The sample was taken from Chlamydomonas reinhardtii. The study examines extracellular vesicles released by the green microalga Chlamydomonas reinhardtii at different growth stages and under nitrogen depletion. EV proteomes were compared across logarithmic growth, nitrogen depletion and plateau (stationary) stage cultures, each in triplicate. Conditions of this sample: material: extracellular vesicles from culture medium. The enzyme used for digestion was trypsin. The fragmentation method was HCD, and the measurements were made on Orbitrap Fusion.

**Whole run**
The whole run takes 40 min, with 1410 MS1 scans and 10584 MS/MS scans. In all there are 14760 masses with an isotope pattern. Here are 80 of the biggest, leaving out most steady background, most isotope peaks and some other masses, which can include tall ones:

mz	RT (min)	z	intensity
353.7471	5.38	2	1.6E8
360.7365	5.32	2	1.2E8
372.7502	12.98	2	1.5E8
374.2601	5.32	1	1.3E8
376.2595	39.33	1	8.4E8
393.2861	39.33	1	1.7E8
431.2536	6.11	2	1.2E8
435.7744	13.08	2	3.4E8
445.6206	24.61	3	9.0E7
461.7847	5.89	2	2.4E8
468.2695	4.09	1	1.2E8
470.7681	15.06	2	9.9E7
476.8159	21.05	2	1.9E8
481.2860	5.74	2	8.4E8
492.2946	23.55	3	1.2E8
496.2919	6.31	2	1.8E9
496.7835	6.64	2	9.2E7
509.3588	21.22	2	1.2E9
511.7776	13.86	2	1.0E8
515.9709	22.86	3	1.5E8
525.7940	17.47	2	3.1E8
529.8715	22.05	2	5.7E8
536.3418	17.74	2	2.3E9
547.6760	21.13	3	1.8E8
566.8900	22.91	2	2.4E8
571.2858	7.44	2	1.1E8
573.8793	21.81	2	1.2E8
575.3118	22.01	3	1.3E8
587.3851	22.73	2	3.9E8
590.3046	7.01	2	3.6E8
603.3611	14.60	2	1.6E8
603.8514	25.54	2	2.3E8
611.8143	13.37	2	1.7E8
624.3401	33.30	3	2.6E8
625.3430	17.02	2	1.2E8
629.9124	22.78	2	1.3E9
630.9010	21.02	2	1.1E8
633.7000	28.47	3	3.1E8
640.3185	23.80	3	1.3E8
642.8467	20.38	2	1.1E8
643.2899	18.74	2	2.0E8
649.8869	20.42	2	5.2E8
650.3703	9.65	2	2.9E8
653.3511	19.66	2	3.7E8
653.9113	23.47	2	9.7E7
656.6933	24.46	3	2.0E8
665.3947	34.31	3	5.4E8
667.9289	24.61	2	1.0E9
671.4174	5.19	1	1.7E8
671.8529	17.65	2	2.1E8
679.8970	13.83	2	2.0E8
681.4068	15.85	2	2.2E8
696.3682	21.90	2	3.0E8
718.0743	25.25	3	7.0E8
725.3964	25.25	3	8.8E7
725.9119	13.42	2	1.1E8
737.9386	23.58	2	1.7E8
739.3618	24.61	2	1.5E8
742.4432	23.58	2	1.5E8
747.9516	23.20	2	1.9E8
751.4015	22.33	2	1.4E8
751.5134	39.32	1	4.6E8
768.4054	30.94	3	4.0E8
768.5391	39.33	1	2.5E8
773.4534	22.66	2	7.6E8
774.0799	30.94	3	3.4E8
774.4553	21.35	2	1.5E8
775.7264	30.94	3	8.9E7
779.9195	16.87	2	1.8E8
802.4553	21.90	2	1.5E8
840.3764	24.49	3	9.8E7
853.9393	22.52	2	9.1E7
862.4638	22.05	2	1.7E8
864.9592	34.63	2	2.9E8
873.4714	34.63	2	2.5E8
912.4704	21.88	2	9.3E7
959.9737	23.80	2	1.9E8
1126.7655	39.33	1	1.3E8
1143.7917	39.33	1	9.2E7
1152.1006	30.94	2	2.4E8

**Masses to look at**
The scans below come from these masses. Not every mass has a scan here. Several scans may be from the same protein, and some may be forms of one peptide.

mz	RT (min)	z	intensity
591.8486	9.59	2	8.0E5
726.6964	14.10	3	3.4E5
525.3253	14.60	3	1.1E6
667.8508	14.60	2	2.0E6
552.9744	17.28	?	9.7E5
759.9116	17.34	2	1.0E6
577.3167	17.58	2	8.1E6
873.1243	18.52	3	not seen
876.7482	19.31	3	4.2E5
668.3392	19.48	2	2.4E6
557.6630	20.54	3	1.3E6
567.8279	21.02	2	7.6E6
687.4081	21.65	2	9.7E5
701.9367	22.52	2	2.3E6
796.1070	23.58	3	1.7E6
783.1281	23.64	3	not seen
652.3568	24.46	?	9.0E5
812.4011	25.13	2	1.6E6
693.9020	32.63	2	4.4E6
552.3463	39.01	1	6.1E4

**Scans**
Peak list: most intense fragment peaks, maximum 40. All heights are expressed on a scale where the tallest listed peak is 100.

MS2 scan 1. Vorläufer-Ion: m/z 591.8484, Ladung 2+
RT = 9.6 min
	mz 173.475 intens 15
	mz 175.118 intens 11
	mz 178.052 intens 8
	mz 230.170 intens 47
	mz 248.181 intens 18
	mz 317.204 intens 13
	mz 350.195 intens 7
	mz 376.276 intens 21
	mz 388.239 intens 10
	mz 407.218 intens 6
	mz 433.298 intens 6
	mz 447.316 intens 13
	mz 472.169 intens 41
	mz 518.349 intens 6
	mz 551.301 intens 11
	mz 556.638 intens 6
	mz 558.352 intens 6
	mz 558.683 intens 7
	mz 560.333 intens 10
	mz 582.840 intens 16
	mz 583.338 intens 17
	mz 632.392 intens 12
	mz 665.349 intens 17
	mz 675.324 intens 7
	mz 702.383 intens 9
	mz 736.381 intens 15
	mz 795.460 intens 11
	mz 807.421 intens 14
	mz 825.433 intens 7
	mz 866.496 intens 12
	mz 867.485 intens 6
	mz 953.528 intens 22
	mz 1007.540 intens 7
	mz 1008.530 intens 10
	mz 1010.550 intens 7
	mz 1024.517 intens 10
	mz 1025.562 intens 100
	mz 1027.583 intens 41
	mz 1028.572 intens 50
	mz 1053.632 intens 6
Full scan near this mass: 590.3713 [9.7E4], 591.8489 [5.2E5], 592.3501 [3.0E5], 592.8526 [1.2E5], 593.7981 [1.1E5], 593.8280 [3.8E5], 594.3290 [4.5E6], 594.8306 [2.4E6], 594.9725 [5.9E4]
Peak assignments: 376.276 [y1], 447.316 [y2], 518.349 [y3], 632.392 [y4], 795.460 [y5], 866.496 [y6], 317.204 [b1], 388.239 [b2], 551.301 [b3], 665.349 [b4], 736.381 [b5], 807.421 [b6], 582.840 [precursor-H2O++], 583.338 [precursor-NH3++], 230.170 [whole tag]
Likeliest peptide: [+229.1629]-SAYNAAK[+229.1629], near certain, 99%
Protein: 3-oxoacyl-[acyl-carrier-protein] reductase (CHLRE_12g495850v5, A8JDL8)

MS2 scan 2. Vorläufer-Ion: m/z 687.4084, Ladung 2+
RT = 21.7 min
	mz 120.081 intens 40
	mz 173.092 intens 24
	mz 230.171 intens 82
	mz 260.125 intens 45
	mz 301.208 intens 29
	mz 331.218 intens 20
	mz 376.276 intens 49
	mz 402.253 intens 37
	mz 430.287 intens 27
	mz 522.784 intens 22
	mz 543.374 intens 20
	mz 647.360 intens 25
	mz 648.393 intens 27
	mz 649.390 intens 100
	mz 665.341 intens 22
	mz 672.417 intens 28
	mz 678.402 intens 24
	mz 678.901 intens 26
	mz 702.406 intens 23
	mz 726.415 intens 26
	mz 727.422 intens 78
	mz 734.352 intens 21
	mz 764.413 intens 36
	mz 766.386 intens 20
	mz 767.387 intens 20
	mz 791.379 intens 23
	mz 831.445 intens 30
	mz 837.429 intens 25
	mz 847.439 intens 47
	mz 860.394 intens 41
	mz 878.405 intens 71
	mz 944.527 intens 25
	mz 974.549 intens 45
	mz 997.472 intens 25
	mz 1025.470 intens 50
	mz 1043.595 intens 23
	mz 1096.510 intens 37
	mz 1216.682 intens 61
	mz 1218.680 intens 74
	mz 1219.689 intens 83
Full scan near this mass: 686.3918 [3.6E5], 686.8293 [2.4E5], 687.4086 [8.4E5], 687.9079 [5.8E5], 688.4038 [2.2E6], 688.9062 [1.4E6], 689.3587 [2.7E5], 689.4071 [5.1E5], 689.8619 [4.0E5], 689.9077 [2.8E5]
Peak assignments: 376.276 [y1], 702.406 [y3], 831.445 [y4], 944.527 [y5], 1043.595 [y6], 331.218 [b1], 430.287 [b2], 543.374 [b3], 672.417 [b4], 678.402 [precursor-H2O++], 678.901 [precursor-NH3++], 230.171 [whole tag]
Likeliest peptide: [+229.1629]-TVIEYYK[+229.1629], near certain, 99%
Protein: Eukaryotic translation initiation factor 3 subunit G (CHLRE_06g269450v5, A0A2K3DN75)

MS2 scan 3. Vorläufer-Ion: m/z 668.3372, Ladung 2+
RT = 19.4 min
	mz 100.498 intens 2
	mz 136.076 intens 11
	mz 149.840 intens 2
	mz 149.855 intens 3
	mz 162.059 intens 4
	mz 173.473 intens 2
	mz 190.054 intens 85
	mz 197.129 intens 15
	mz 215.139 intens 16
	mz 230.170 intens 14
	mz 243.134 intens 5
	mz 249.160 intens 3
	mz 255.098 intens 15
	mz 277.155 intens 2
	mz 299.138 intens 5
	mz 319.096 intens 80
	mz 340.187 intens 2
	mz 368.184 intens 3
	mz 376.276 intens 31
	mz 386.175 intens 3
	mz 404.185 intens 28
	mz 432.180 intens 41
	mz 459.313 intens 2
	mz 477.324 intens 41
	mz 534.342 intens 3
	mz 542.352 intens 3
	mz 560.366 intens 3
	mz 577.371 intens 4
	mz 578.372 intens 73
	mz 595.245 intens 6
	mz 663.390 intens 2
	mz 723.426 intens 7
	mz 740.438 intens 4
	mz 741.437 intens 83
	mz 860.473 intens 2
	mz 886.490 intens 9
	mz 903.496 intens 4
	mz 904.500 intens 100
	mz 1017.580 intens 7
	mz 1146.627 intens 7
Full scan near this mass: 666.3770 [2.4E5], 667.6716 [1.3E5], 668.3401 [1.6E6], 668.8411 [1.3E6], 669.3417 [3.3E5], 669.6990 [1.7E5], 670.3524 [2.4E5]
Peak assignments: 376.276 [y1], 477.324 [y2], 578.372 [y3], 741.437 [y4], 904.500 [y5], 1017.580 [y6], 1146.627 [y7], 190.054 [b1], 319.096 [b2], 432.180 [b3], 595.245 [b4], 459.313 [y2-H2O], 560.366 [y3-H2O], 723.426 [y4-H2O], 886.490 [y5-H2O], 255.098 [b2-CH4SO], 368.184 [b3-CH4SO], 162.059 [a1], 404.185 [a3], 215.139 [internal EI-CO], 243.134 [internal EI], 249.160 [internal IY-CO], 277.155 [internal IY], 136.076 [Imm-Y], 230.170 [whole tag]
Likeliest peptide: [+42.0106]-M[+15.9949]EIYYTTK[+229.1629], near certain, 99%
Protein: Uncharacterized protein (CHLRE_08g362650v5, A0A2K3DGM1)

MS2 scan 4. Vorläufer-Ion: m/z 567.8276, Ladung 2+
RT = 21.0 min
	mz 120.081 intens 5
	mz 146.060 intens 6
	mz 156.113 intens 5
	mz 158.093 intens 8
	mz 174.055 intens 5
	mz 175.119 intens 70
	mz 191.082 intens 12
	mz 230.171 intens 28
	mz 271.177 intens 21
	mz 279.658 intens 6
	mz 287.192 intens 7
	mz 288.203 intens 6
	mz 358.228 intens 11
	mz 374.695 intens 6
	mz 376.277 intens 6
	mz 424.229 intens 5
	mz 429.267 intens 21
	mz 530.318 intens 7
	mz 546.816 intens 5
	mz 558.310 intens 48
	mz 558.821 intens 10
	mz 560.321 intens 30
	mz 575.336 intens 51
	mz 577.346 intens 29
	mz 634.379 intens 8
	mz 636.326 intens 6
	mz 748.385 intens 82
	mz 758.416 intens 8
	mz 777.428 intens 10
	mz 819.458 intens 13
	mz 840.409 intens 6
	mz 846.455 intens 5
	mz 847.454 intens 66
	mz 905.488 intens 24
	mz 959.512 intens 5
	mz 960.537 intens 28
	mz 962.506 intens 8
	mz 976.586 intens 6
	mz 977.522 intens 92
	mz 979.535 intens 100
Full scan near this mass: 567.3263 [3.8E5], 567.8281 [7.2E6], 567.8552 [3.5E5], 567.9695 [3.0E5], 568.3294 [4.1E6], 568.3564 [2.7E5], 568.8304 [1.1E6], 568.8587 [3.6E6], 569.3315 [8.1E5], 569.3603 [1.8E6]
Peak assignments: none
Likeliest peptide: unknown

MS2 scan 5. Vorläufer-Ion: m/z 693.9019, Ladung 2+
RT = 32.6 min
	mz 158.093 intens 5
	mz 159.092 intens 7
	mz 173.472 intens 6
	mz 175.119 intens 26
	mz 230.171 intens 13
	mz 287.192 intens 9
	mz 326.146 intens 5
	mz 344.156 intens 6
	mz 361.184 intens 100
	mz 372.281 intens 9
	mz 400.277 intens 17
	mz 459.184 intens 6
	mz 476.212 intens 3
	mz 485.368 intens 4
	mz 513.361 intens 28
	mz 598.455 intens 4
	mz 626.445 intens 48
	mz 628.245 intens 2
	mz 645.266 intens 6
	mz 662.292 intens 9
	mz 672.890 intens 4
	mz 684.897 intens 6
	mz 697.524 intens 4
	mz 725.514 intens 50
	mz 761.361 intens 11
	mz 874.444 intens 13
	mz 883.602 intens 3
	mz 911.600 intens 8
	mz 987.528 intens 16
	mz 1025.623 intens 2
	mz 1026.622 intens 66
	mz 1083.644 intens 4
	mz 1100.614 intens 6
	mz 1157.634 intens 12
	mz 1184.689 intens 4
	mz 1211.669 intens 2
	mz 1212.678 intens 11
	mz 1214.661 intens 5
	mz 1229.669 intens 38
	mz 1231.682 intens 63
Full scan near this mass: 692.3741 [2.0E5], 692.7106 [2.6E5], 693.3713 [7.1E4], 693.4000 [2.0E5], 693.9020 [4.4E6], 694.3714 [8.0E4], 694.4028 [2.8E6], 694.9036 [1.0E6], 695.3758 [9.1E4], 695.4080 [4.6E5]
Peak assignments: 175.119 [y1], 361.184 [y3], 476.212 [y4], 662.292 [y5], 761.361 [y6], 874.444 [y7], 987.528 [y8], 1100.614 [y9], 287.192 [b1], 400.277 [b2], 513.361 [b3], 626.445 [b4], 725.514 [b5], 911.600 [b6], 1026.622 [b7], 1083.644 [b8], 1212.678 [b9], 158.093 [y1-NH3], 344.156 [y3-NH3], 459.184 [y4-NH3], 645.266 [y5-NH3], 372.281 [a2], 485.368 [a3], 598.455 [a4], 697.524 [a5], 883.602 [a6], 1184.689 [a9], 684.897 [precursor-H2O++], 159.092 [Imm-W], 230.171 [whole tag]
Likeliest peptide: [+229.1629]-GLLLVWDGER, near certain, 99%
Protein: Uncharacterized protein (CHLRE_08g362650v5, A0A2K3DGM1)

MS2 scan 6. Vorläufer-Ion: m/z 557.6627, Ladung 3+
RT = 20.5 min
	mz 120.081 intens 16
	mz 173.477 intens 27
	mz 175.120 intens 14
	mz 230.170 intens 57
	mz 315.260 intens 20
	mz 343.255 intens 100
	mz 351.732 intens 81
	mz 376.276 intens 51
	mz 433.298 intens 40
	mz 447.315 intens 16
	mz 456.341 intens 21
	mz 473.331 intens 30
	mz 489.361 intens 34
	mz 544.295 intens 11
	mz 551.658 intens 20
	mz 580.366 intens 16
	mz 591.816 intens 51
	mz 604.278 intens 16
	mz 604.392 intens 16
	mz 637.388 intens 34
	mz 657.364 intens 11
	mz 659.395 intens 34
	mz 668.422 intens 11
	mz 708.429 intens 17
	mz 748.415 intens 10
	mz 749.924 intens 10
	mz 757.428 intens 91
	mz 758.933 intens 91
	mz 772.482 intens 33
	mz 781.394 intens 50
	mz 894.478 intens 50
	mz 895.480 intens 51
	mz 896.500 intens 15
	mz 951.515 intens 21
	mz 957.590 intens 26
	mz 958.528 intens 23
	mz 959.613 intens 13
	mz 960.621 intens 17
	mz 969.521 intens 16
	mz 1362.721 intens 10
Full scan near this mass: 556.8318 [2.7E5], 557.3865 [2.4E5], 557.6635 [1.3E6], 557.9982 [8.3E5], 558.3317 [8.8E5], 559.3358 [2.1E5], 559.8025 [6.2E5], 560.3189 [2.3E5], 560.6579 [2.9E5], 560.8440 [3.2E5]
Peak assignments: none
Likeliest peptide: no peptide assigned

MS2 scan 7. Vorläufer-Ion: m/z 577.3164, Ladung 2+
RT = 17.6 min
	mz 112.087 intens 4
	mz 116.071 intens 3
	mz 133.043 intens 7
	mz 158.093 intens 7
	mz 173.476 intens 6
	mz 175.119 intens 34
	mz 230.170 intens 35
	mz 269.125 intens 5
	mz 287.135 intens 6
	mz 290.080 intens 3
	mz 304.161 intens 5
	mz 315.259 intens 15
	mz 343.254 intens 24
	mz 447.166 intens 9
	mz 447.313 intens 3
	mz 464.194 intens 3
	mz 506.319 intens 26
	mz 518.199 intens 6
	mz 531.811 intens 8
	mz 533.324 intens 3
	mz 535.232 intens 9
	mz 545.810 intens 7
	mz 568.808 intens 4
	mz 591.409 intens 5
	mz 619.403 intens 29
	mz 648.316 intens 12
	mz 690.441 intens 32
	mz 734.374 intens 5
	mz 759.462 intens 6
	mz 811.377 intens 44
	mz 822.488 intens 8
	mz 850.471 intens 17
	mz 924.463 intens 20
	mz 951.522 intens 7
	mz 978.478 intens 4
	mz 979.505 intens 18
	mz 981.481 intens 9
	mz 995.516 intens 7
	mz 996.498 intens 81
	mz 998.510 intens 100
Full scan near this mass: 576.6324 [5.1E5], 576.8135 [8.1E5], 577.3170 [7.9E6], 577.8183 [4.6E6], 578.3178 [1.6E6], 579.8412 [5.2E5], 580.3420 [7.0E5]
Peak assignments: 175.119 [y1], 304.161 [y2], 464.194 [y3], 535.232 [y4], 648.316 [y5], 811.377 [y6], 343.254 [b1], 506.319 [b2], 619.403 [b3], 690.441 [b4], 850.471 [b5], 979.505 [b6], 158.093 [y1-NH3], 287.135 [y2-NH3], 447.166 [y3-NH3], 518.199 [y4-NH3], 315.259 [a1], 591.409 [a3], 951.522 [a6], 568.808 [precursor-NH3++], 290.080 [internal C[+57.0215]E], 112.087 [Imm-R-NH3], 133.043 [Imm-C(cam)], 230.170 [whole tag]
Likeliest peptide: [+229.1629]-LYIAC[+57.0215]ER, near certain, 99%
Protein: Uncharacterized protein (CHLRE_08g362650v5, A0A2K3DGM1)

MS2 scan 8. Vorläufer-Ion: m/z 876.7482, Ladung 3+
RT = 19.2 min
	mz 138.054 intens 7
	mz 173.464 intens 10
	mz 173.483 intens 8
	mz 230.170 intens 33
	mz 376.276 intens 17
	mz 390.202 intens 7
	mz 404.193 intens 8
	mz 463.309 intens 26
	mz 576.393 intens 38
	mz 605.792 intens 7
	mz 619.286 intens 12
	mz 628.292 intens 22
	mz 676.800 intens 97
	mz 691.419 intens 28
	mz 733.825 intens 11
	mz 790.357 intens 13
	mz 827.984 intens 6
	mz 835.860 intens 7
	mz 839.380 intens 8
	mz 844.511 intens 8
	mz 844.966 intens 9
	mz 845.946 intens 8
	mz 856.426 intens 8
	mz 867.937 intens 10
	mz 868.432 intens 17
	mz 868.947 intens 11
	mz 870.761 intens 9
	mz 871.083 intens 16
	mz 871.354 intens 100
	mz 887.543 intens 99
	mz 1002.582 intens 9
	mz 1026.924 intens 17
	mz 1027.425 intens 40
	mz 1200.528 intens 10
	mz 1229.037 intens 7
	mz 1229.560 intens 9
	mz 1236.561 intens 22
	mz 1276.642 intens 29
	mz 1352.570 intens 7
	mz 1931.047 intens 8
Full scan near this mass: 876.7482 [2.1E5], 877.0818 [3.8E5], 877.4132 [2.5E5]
Peak assignments: 376.276 [y1], 463.309 [y2], 576.393 [y3], 691.419 [y4], 887.543 [y6], 1276.642 [y9], 390.202 [b1], 404.193 [b4++], 619.286 [b8++], 676.800 [b9++], 733.825 [b10++], 871.354 [b12++], 1026.924 [b15++], 790.357 [b4-NH3], 230.170 [whole tag], 1027.425 [b15++ M+1]
Likeliest peptide: [+229.1629]-C[+57.0215]TC[+57.0215]RPGFEN[+0.9840]NC[+57.0215]DPVDISK[+229.1629], near certain, 99%
Protein: Pherophorin domain-containing protein (CHLRE_02g095150v5, A0A2K3E1Y4)

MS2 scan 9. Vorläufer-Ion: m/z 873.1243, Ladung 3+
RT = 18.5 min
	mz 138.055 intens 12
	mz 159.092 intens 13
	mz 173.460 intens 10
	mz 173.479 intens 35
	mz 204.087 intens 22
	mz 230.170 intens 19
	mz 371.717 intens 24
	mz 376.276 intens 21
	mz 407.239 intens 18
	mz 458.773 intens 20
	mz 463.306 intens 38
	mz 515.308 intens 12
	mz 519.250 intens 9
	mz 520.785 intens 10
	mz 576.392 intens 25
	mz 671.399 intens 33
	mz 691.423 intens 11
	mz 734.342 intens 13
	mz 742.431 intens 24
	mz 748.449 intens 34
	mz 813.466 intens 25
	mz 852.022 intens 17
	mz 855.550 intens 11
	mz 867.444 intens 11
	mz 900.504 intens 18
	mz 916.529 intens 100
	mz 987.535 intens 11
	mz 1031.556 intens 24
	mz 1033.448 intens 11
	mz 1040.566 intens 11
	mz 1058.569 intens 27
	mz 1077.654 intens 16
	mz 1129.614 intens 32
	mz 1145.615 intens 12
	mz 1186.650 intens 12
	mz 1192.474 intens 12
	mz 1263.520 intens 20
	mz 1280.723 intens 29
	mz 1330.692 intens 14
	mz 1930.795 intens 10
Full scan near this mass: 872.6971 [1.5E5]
Peak assignments: 376.276 [y1], 463.306 [y2], 576.392 [y3], 691.423 [y4], 748.449 [y5], 916.529 [y7], 458.773 [y7++], 1031.556 [y8], 1145.615 [y9], 1330.692 [y11], 515.308 [b3], 671.399 [b5], 742.431 [b6], 813.466 [b7], 900.504 [b8], 987.535 [b9], 1058.569 [b10], 1129.614 [b11], 1186.650 [b12], 1040.566 [b10-H2O], 867.444 [precursor-NH3+++], 230.170 [whole tag]
Likeliest peptide: [+229.1629]-VAN[+0.9840]GVAASSAAGTGQNDPAGDISK[+229.1629], very likely, 95%
Protein: Glucose-1-phosphate adenylyltransferase (STA6, Q9LLL6)

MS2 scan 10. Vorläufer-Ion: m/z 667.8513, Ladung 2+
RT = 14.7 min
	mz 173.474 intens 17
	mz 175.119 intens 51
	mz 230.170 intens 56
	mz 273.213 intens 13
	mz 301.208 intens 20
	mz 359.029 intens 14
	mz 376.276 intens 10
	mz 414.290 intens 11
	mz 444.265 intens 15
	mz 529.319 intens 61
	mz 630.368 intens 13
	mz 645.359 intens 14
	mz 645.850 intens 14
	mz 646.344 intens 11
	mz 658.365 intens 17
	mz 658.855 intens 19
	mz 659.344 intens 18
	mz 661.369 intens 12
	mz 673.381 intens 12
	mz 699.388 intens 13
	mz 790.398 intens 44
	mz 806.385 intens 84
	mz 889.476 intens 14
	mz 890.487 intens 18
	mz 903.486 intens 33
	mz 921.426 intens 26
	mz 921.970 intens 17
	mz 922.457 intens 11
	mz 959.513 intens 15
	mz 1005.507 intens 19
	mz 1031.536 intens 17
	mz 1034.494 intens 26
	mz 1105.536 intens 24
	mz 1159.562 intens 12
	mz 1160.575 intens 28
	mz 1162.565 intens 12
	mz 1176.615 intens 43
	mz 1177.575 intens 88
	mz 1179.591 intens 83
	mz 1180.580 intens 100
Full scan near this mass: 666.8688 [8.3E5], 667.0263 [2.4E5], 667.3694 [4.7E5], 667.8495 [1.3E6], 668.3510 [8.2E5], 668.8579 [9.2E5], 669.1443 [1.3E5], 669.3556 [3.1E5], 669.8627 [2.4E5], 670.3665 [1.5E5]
Peak assignments: 175.119 [y1], 806.385 [y6], 1034.494 [y8], 301.208 [b1], 414.290 [b2], 529.319 [b3], 630.368 [b4], 790.398 [b5], 903.486 [b6], 1031.536 [b7], 1160.575 [b8], 273.213 [a1], 659.344 [precursor-NH3++], 230.170 [whole tag]
Likeliest peptide: [+229.1629]-ALDTC[+57.0215]LQER, near certain, 99%
Protein: Polycystin cation channel PKD1/PKD2 domain-containing protein (CHLRE_12g539650v5, A0A2K3D706)

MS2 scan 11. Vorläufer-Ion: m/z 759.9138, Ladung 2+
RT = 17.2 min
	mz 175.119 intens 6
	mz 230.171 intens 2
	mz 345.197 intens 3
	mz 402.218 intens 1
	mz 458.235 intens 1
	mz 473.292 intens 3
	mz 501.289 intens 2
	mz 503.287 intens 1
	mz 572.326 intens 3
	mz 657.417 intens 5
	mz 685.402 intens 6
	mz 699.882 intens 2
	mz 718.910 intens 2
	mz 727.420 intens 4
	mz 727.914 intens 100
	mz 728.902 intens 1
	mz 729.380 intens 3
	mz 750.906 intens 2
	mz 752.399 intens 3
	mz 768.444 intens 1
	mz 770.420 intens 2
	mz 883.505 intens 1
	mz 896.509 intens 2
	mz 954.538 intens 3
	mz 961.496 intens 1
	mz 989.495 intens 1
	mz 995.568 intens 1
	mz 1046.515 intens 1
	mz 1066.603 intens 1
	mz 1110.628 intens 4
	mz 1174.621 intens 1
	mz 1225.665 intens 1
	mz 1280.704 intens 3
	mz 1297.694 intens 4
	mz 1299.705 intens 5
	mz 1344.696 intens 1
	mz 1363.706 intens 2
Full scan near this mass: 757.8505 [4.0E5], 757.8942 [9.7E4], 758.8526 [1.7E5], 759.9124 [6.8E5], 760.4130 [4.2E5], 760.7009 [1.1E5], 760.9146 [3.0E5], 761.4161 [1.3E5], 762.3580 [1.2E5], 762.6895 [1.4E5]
Peak assignments: 175.119 [y1], 1174.621 [y11], 345.197 [b1], 402.218 [b2], 501.289 [b3], 572.326 [b4], 685.402 [b5], 1344.696 [b11], 883.505 [y8-CH4SO], 954.538 [y9-CH4SO], 1110.628 [y11-CH4SO], 768.444 [b6-CH4SO], 995.568 [b8-CH4SO], 1066.603 [b9-CH4SO], 1280.704 [b11-CH4SO], 473.292 [a3], 657.417 [a5], 727.914 [precursor-CH4SO++], 750.906 [precursor-H2O++], 230.171 [whole tag]
Likeliest peptide: [+229.1629]-DGVAIM[+15.9949]QVAVDR, near certain, 99%
Protein: Uncharacterized protein (CHLRE_08g362650v5, A0A2K3DGM1)

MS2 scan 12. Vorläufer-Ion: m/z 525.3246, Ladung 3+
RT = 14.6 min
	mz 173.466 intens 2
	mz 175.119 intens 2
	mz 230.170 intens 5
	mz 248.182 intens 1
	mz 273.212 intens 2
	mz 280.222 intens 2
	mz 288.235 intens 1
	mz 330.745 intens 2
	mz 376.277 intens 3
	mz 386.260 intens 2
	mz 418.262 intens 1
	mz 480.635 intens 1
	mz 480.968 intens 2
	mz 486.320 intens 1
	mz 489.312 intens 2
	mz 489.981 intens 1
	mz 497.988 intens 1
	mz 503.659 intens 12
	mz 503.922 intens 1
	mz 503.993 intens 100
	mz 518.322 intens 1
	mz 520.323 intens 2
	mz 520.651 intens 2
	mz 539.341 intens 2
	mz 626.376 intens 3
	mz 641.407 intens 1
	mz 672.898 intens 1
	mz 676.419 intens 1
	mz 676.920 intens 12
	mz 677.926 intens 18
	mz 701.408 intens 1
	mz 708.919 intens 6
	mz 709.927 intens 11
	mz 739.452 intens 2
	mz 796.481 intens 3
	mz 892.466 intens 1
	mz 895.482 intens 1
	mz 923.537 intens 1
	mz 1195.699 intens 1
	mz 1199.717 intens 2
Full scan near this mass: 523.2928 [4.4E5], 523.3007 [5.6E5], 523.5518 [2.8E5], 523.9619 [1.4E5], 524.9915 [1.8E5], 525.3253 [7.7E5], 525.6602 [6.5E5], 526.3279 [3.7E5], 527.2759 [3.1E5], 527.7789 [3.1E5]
Peak assignments: 376.277 [y1], 539.341 [y2], 626.376 [y3], 739.452 [y4], 418.262 [b3++], 518.322 [b5++], 503.993 [precursor-CH4SO+++], 230.170 [whole tag]
Likeliest peptide: [+229.1629]-K[+229.1629]TM[+15.9949]LSYK[+229.1629], likely, 70%; else something unlisted, long shot, 30%
Protein: Uncharacterized protein (CHLRE_08g362650v5, A0A2K3DGM1), if the peptide is right

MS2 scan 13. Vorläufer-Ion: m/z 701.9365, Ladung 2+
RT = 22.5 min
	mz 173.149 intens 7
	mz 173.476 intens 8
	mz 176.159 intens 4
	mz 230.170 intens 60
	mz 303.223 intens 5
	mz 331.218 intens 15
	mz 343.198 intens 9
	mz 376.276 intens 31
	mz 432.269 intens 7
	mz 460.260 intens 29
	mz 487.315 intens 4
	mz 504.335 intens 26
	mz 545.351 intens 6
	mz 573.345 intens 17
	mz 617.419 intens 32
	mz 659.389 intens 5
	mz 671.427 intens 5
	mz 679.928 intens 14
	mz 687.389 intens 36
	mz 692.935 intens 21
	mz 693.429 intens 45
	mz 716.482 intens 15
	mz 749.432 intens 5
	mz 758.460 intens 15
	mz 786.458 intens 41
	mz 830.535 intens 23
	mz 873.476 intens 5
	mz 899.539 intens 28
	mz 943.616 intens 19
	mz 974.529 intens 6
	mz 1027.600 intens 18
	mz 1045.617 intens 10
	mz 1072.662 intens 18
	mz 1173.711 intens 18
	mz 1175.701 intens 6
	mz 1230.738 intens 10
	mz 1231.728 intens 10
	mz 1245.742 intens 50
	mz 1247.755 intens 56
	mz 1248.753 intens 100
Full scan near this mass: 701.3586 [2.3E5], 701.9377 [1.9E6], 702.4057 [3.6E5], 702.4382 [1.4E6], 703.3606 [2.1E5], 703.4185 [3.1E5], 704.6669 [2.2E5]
Peak assignments: 376.276 [y1], 504.335 [y2], 617.419 [y3], 716.482 [y4], 830.535 [y5], 943.616 [y6], 1072.662 [y7], 331.218 [b1], 460.260 [b2], 573.345 [b3], 687.389 [b4], 786.458 [b5], 899.539 [b6], 1027.600 [b7], 303.223 [a1], 432.269 [a2], 545.351 [a3], 659.389 [a4], 758.460 [a5], 692.935 [precursor-H2O++], 693.429 [precursor-NH3++], 230.170 [whole tag]
Likeliest peptide: [+229.1629]-TELNVLQK[+229.1629], near certain, 99%
Protein: Protein kinase domain-containing protein (CHLRE_12g507750v5, A0A2K3D2U5)

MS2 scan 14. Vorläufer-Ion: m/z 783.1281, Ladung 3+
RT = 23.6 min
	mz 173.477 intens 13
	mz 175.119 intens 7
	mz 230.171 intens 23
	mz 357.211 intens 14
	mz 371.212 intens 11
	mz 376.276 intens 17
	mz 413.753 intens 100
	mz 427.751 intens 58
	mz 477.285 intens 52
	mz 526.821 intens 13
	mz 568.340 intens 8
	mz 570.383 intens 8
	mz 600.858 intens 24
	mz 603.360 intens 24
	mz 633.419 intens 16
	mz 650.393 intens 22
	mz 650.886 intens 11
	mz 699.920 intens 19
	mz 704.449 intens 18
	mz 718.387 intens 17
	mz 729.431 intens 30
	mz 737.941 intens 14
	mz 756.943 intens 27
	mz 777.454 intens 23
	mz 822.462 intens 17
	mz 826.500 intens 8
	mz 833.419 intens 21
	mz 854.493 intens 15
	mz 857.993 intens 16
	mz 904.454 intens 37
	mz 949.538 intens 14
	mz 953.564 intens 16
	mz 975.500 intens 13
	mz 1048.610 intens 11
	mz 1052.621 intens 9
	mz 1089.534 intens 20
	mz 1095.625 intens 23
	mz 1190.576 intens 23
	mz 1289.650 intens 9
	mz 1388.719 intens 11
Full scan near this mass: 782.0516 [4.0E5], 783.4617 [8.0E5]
Peak assignments: 376.276 [y1], 633.419 [y4], 704.449 [y5], 949.538 [y7], 1048.610 [y8], 600.858 [b7++], 650.393 [b8++], 699.920 [b9++], 756.943 [b10++], 822.462 [b11++], 857.993 [b12++], 777.454 [precursor-NH3+++], 230.171 [whole tag]
Likeliest peptide: [+229.1629]-AAENK[+229.1629]VEVVNMAGTVK[+229.1629], very likely, 90%
Protein: Uncharacterized protein (CHLRE_08g362650v5, A0A2K3DGM1)

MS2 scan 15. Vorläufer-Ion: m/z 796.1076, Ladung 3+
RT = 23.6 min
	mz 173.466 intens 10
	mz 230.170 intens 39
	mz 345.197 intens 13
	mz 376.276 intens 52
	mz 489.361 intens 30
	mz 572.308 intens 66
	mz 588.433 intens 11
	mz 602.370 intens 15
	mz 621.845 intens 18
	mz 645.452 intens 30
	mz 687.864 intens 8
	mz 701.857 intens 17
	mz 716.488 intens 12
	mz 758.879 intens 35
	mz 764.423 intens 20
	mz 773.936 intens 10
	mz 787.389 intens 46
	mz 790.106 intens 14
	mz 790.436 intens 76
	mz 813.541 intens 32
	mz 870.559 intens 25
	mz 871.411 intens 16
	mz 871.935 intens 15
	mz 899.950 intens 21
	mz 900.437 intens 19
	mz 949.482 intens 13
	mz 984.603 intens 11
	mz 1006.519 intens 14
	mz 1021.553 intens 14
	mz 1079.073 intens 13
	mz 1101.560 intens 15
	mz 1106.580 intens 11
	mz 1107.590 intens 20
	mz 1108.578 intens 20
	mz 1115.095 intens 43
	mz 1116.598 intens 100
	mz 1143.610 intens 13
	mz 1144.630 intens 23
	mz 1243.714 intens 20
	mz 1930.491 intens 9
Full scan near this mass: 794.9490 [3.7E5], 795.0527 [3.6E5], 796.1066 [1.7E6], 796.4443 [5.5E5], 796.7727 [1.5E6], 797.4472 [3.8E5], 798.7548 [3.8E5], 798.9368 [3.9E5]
Peak assignments: 376.276 [y1], 489.361 [y2], 588.433 [y3], 645.452 [y4], 716.488 [y5], 813.541 [y6], 870.559 [y7], 984.603 [y8], 1144.630 [y9], 1243.714 [y10], 1021.553 [y14++], 345.197 [b1], 1143.610 [b5], 572.308 [b5++], 621.845 [b6++], 701.857 [b7++], 758.879 [b8++], 787.389 [b9++], 899.950 [b12++], 949.482 [b13++], 790.106 [precursor-H2O+++], 790.436 [precursor-NH3+++], 230.170 [whole tag]
Likeliest peptide: [+229.1629]-DYYK[+229.1629]DVC[+57.0215]NGPAGVLK[+229.1629], near certain, 99%
Protein: Pherophorin domain-containing protein (CHLRE_02g095150v5, A0A2K3E1Y4)

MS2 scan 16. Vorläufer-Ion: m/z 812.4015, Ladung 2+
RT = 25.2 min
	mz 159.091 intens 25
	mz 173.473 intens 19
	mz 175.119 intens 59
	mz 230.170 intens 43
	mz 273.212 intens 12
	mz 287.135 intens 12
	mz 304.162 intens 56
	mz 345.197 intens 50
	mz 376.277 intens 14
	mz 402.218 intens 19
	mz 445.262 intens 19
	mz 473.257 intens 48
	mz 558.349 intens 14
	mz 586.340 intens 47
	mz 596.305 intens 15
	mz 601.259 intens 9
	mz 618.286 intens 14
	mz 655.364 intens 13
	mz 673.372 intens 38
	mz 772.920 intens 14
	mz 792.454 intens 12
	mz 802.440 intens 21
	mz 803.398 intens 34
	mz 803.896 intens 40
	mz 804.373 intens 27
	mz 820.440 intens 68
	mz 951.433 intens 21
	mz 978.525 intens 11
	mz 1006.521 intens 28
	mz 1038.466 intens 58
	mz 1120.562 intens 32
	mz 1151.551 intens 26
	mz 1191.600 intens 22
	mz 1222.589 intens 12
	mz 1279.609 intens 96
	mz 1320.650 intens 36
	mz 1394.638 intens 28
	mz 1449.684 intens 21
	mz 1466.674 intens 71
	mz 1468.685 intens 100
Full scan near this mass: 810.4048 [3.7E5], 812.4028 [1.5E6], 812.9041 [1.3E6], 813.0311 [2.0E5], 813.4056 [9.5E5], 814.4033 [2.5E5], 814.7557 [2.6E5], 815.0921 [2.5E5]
Peak assignments: 175.119 [y1], 304.162 [y2], 618.286 [y5], 951.433 [y7], 1038.466 [y8], 1151.551 [y9], 1222.589 [y10], 1279.609 [y11], 345.197 [b1], 402.218 [b2], 473.257 [b3], 586.340 [b4], 673.372 [b5], 820.440 [b6], 1006.521 [b7], 1120.562 [b8], 1191.600 [b9], 1320.650 [b10], 1449.684 [b11], 287.135 [y2-NH3], 601.259 [y5-NH3], 655.364 [b5-H2O], 445.262 [a3], 558.349 [a4], 978.525 [a7], 803.398 [precursor-H2O++], 803.896 [precursor-NH3++], 159.091 [Imm-W], 230.170 [whole tag]
Likeliest peptide: [+229.1629]-DGAISFWNAEER, near certain, 99%
Protein: Uncharacterized protein (CHLRE_08g362650v5, A0A2K3DGM1)

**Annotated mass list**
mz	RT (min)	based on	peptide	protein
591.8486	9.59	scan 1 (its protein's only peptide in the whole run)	[+229.1629]-SAYNAAK[+229.1629]	3-oxoacyl-[acyl-carrier-protein] reductase (A8JDL8) (rests on one peptide)
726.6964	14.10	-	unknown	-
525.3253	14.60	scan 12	[+229.1629]-K[+229.1629]TM[+15.9949]LSYK[+229.1629] (uncertain)	Uncharacterized protein (A0A2K3DGM1), if the peptide is right
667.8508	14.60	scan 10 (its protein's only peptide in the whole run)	[+229.1629]-ALDTC[+57.0215]LQER	Polycystin cation channel PKD1/PKD2 domain-containing protein (A0A2K3D706) (rests on one peptide)
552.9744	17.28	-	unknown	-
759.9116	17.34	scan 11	[+229.1629]-DGVAIM[+15.9949]QVAVDR	Uncharacterized protein (A0A2K3DGM1)
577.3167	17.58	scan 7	[+229.1629]-LYIAC[+57.0215]ER	Uncharacterized protein (A0A2K3DGM1)
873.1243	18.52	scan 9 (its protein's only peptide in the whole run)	[+229.1629]-VAN[+0.9840]GVAASSAAGTGQNDPAGDISK[+229.1629]	STA6 (rests on one peptide)
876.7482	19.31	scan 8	[+229.1629]-C[+57.0215]TC[+57.0215]RPGFEN[+0.9840]NC[+57.0215]DPVDISK[+229.1629]	Pherophorin domain-containing protein (A0A2K3E1Y4)
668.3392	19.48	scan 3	[+42.0106]-M[+15.9949]EIYYTTK[+229.1629]	Uncharacterized protein (A0A2K3DGM1)
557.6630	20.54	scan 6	unknown	-
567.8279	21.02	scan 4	unknown	-
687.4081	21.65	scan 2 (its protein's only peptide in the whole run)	[+229.1629]-TVIEYYK[+229.1629]	Eukaryotic translation initiation factor 3 subunit G (A0A2K3DN75) (rests on one peptide)
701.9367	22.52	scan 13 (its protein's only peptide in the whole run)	[+229.1629]-TELNVLQK[+229.1629]	Protein kinase domain-containing protein (A0A2K3D2U5) (rests on one peptide)
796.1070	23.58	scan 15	[+229.1629]-DYYK[+229.1629]DVC[+57.0215]NGPAGVLK[+229.1629]	Pherophorin domain-containing protein (A0A2K3E1Y4)
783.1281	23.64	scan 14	[+229.1629]-AAENK[+229.1629]VEVVNMAGTVK[+229.1629]	Uncharacterized protein (A0A2K3DGM1)
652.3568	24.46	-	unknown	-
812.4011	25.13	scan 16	[+229.1629]-DGAISFWNAEER	Uncharacterized protein (A0A2K3DGM1)
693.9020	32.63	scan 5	[+229.1629]-GLLLVWDGER	Uncharacterized protein (A0A2K3DGM1)
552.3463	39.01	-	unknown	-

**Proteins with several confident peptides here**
- Scans 3, 5, 7, 11, 14 and 16: 6 peptides of Uncharacterized protein (CHLRE_08g362650v5, A0A2K3DGM1). These scans cover residues 1-8, 82-93, 389-400, 432-441, 476-491 and 810-816 of its 1409 residues. Scan 12 may belong here too.
- Scans 8 and 15: 2 peptides of Pherophorin domain-containing protein (CHLRE_02g095150v5, A0A2K3E1Y4). These scans cover residues 87-101 and 242-259 of its 1094 residues.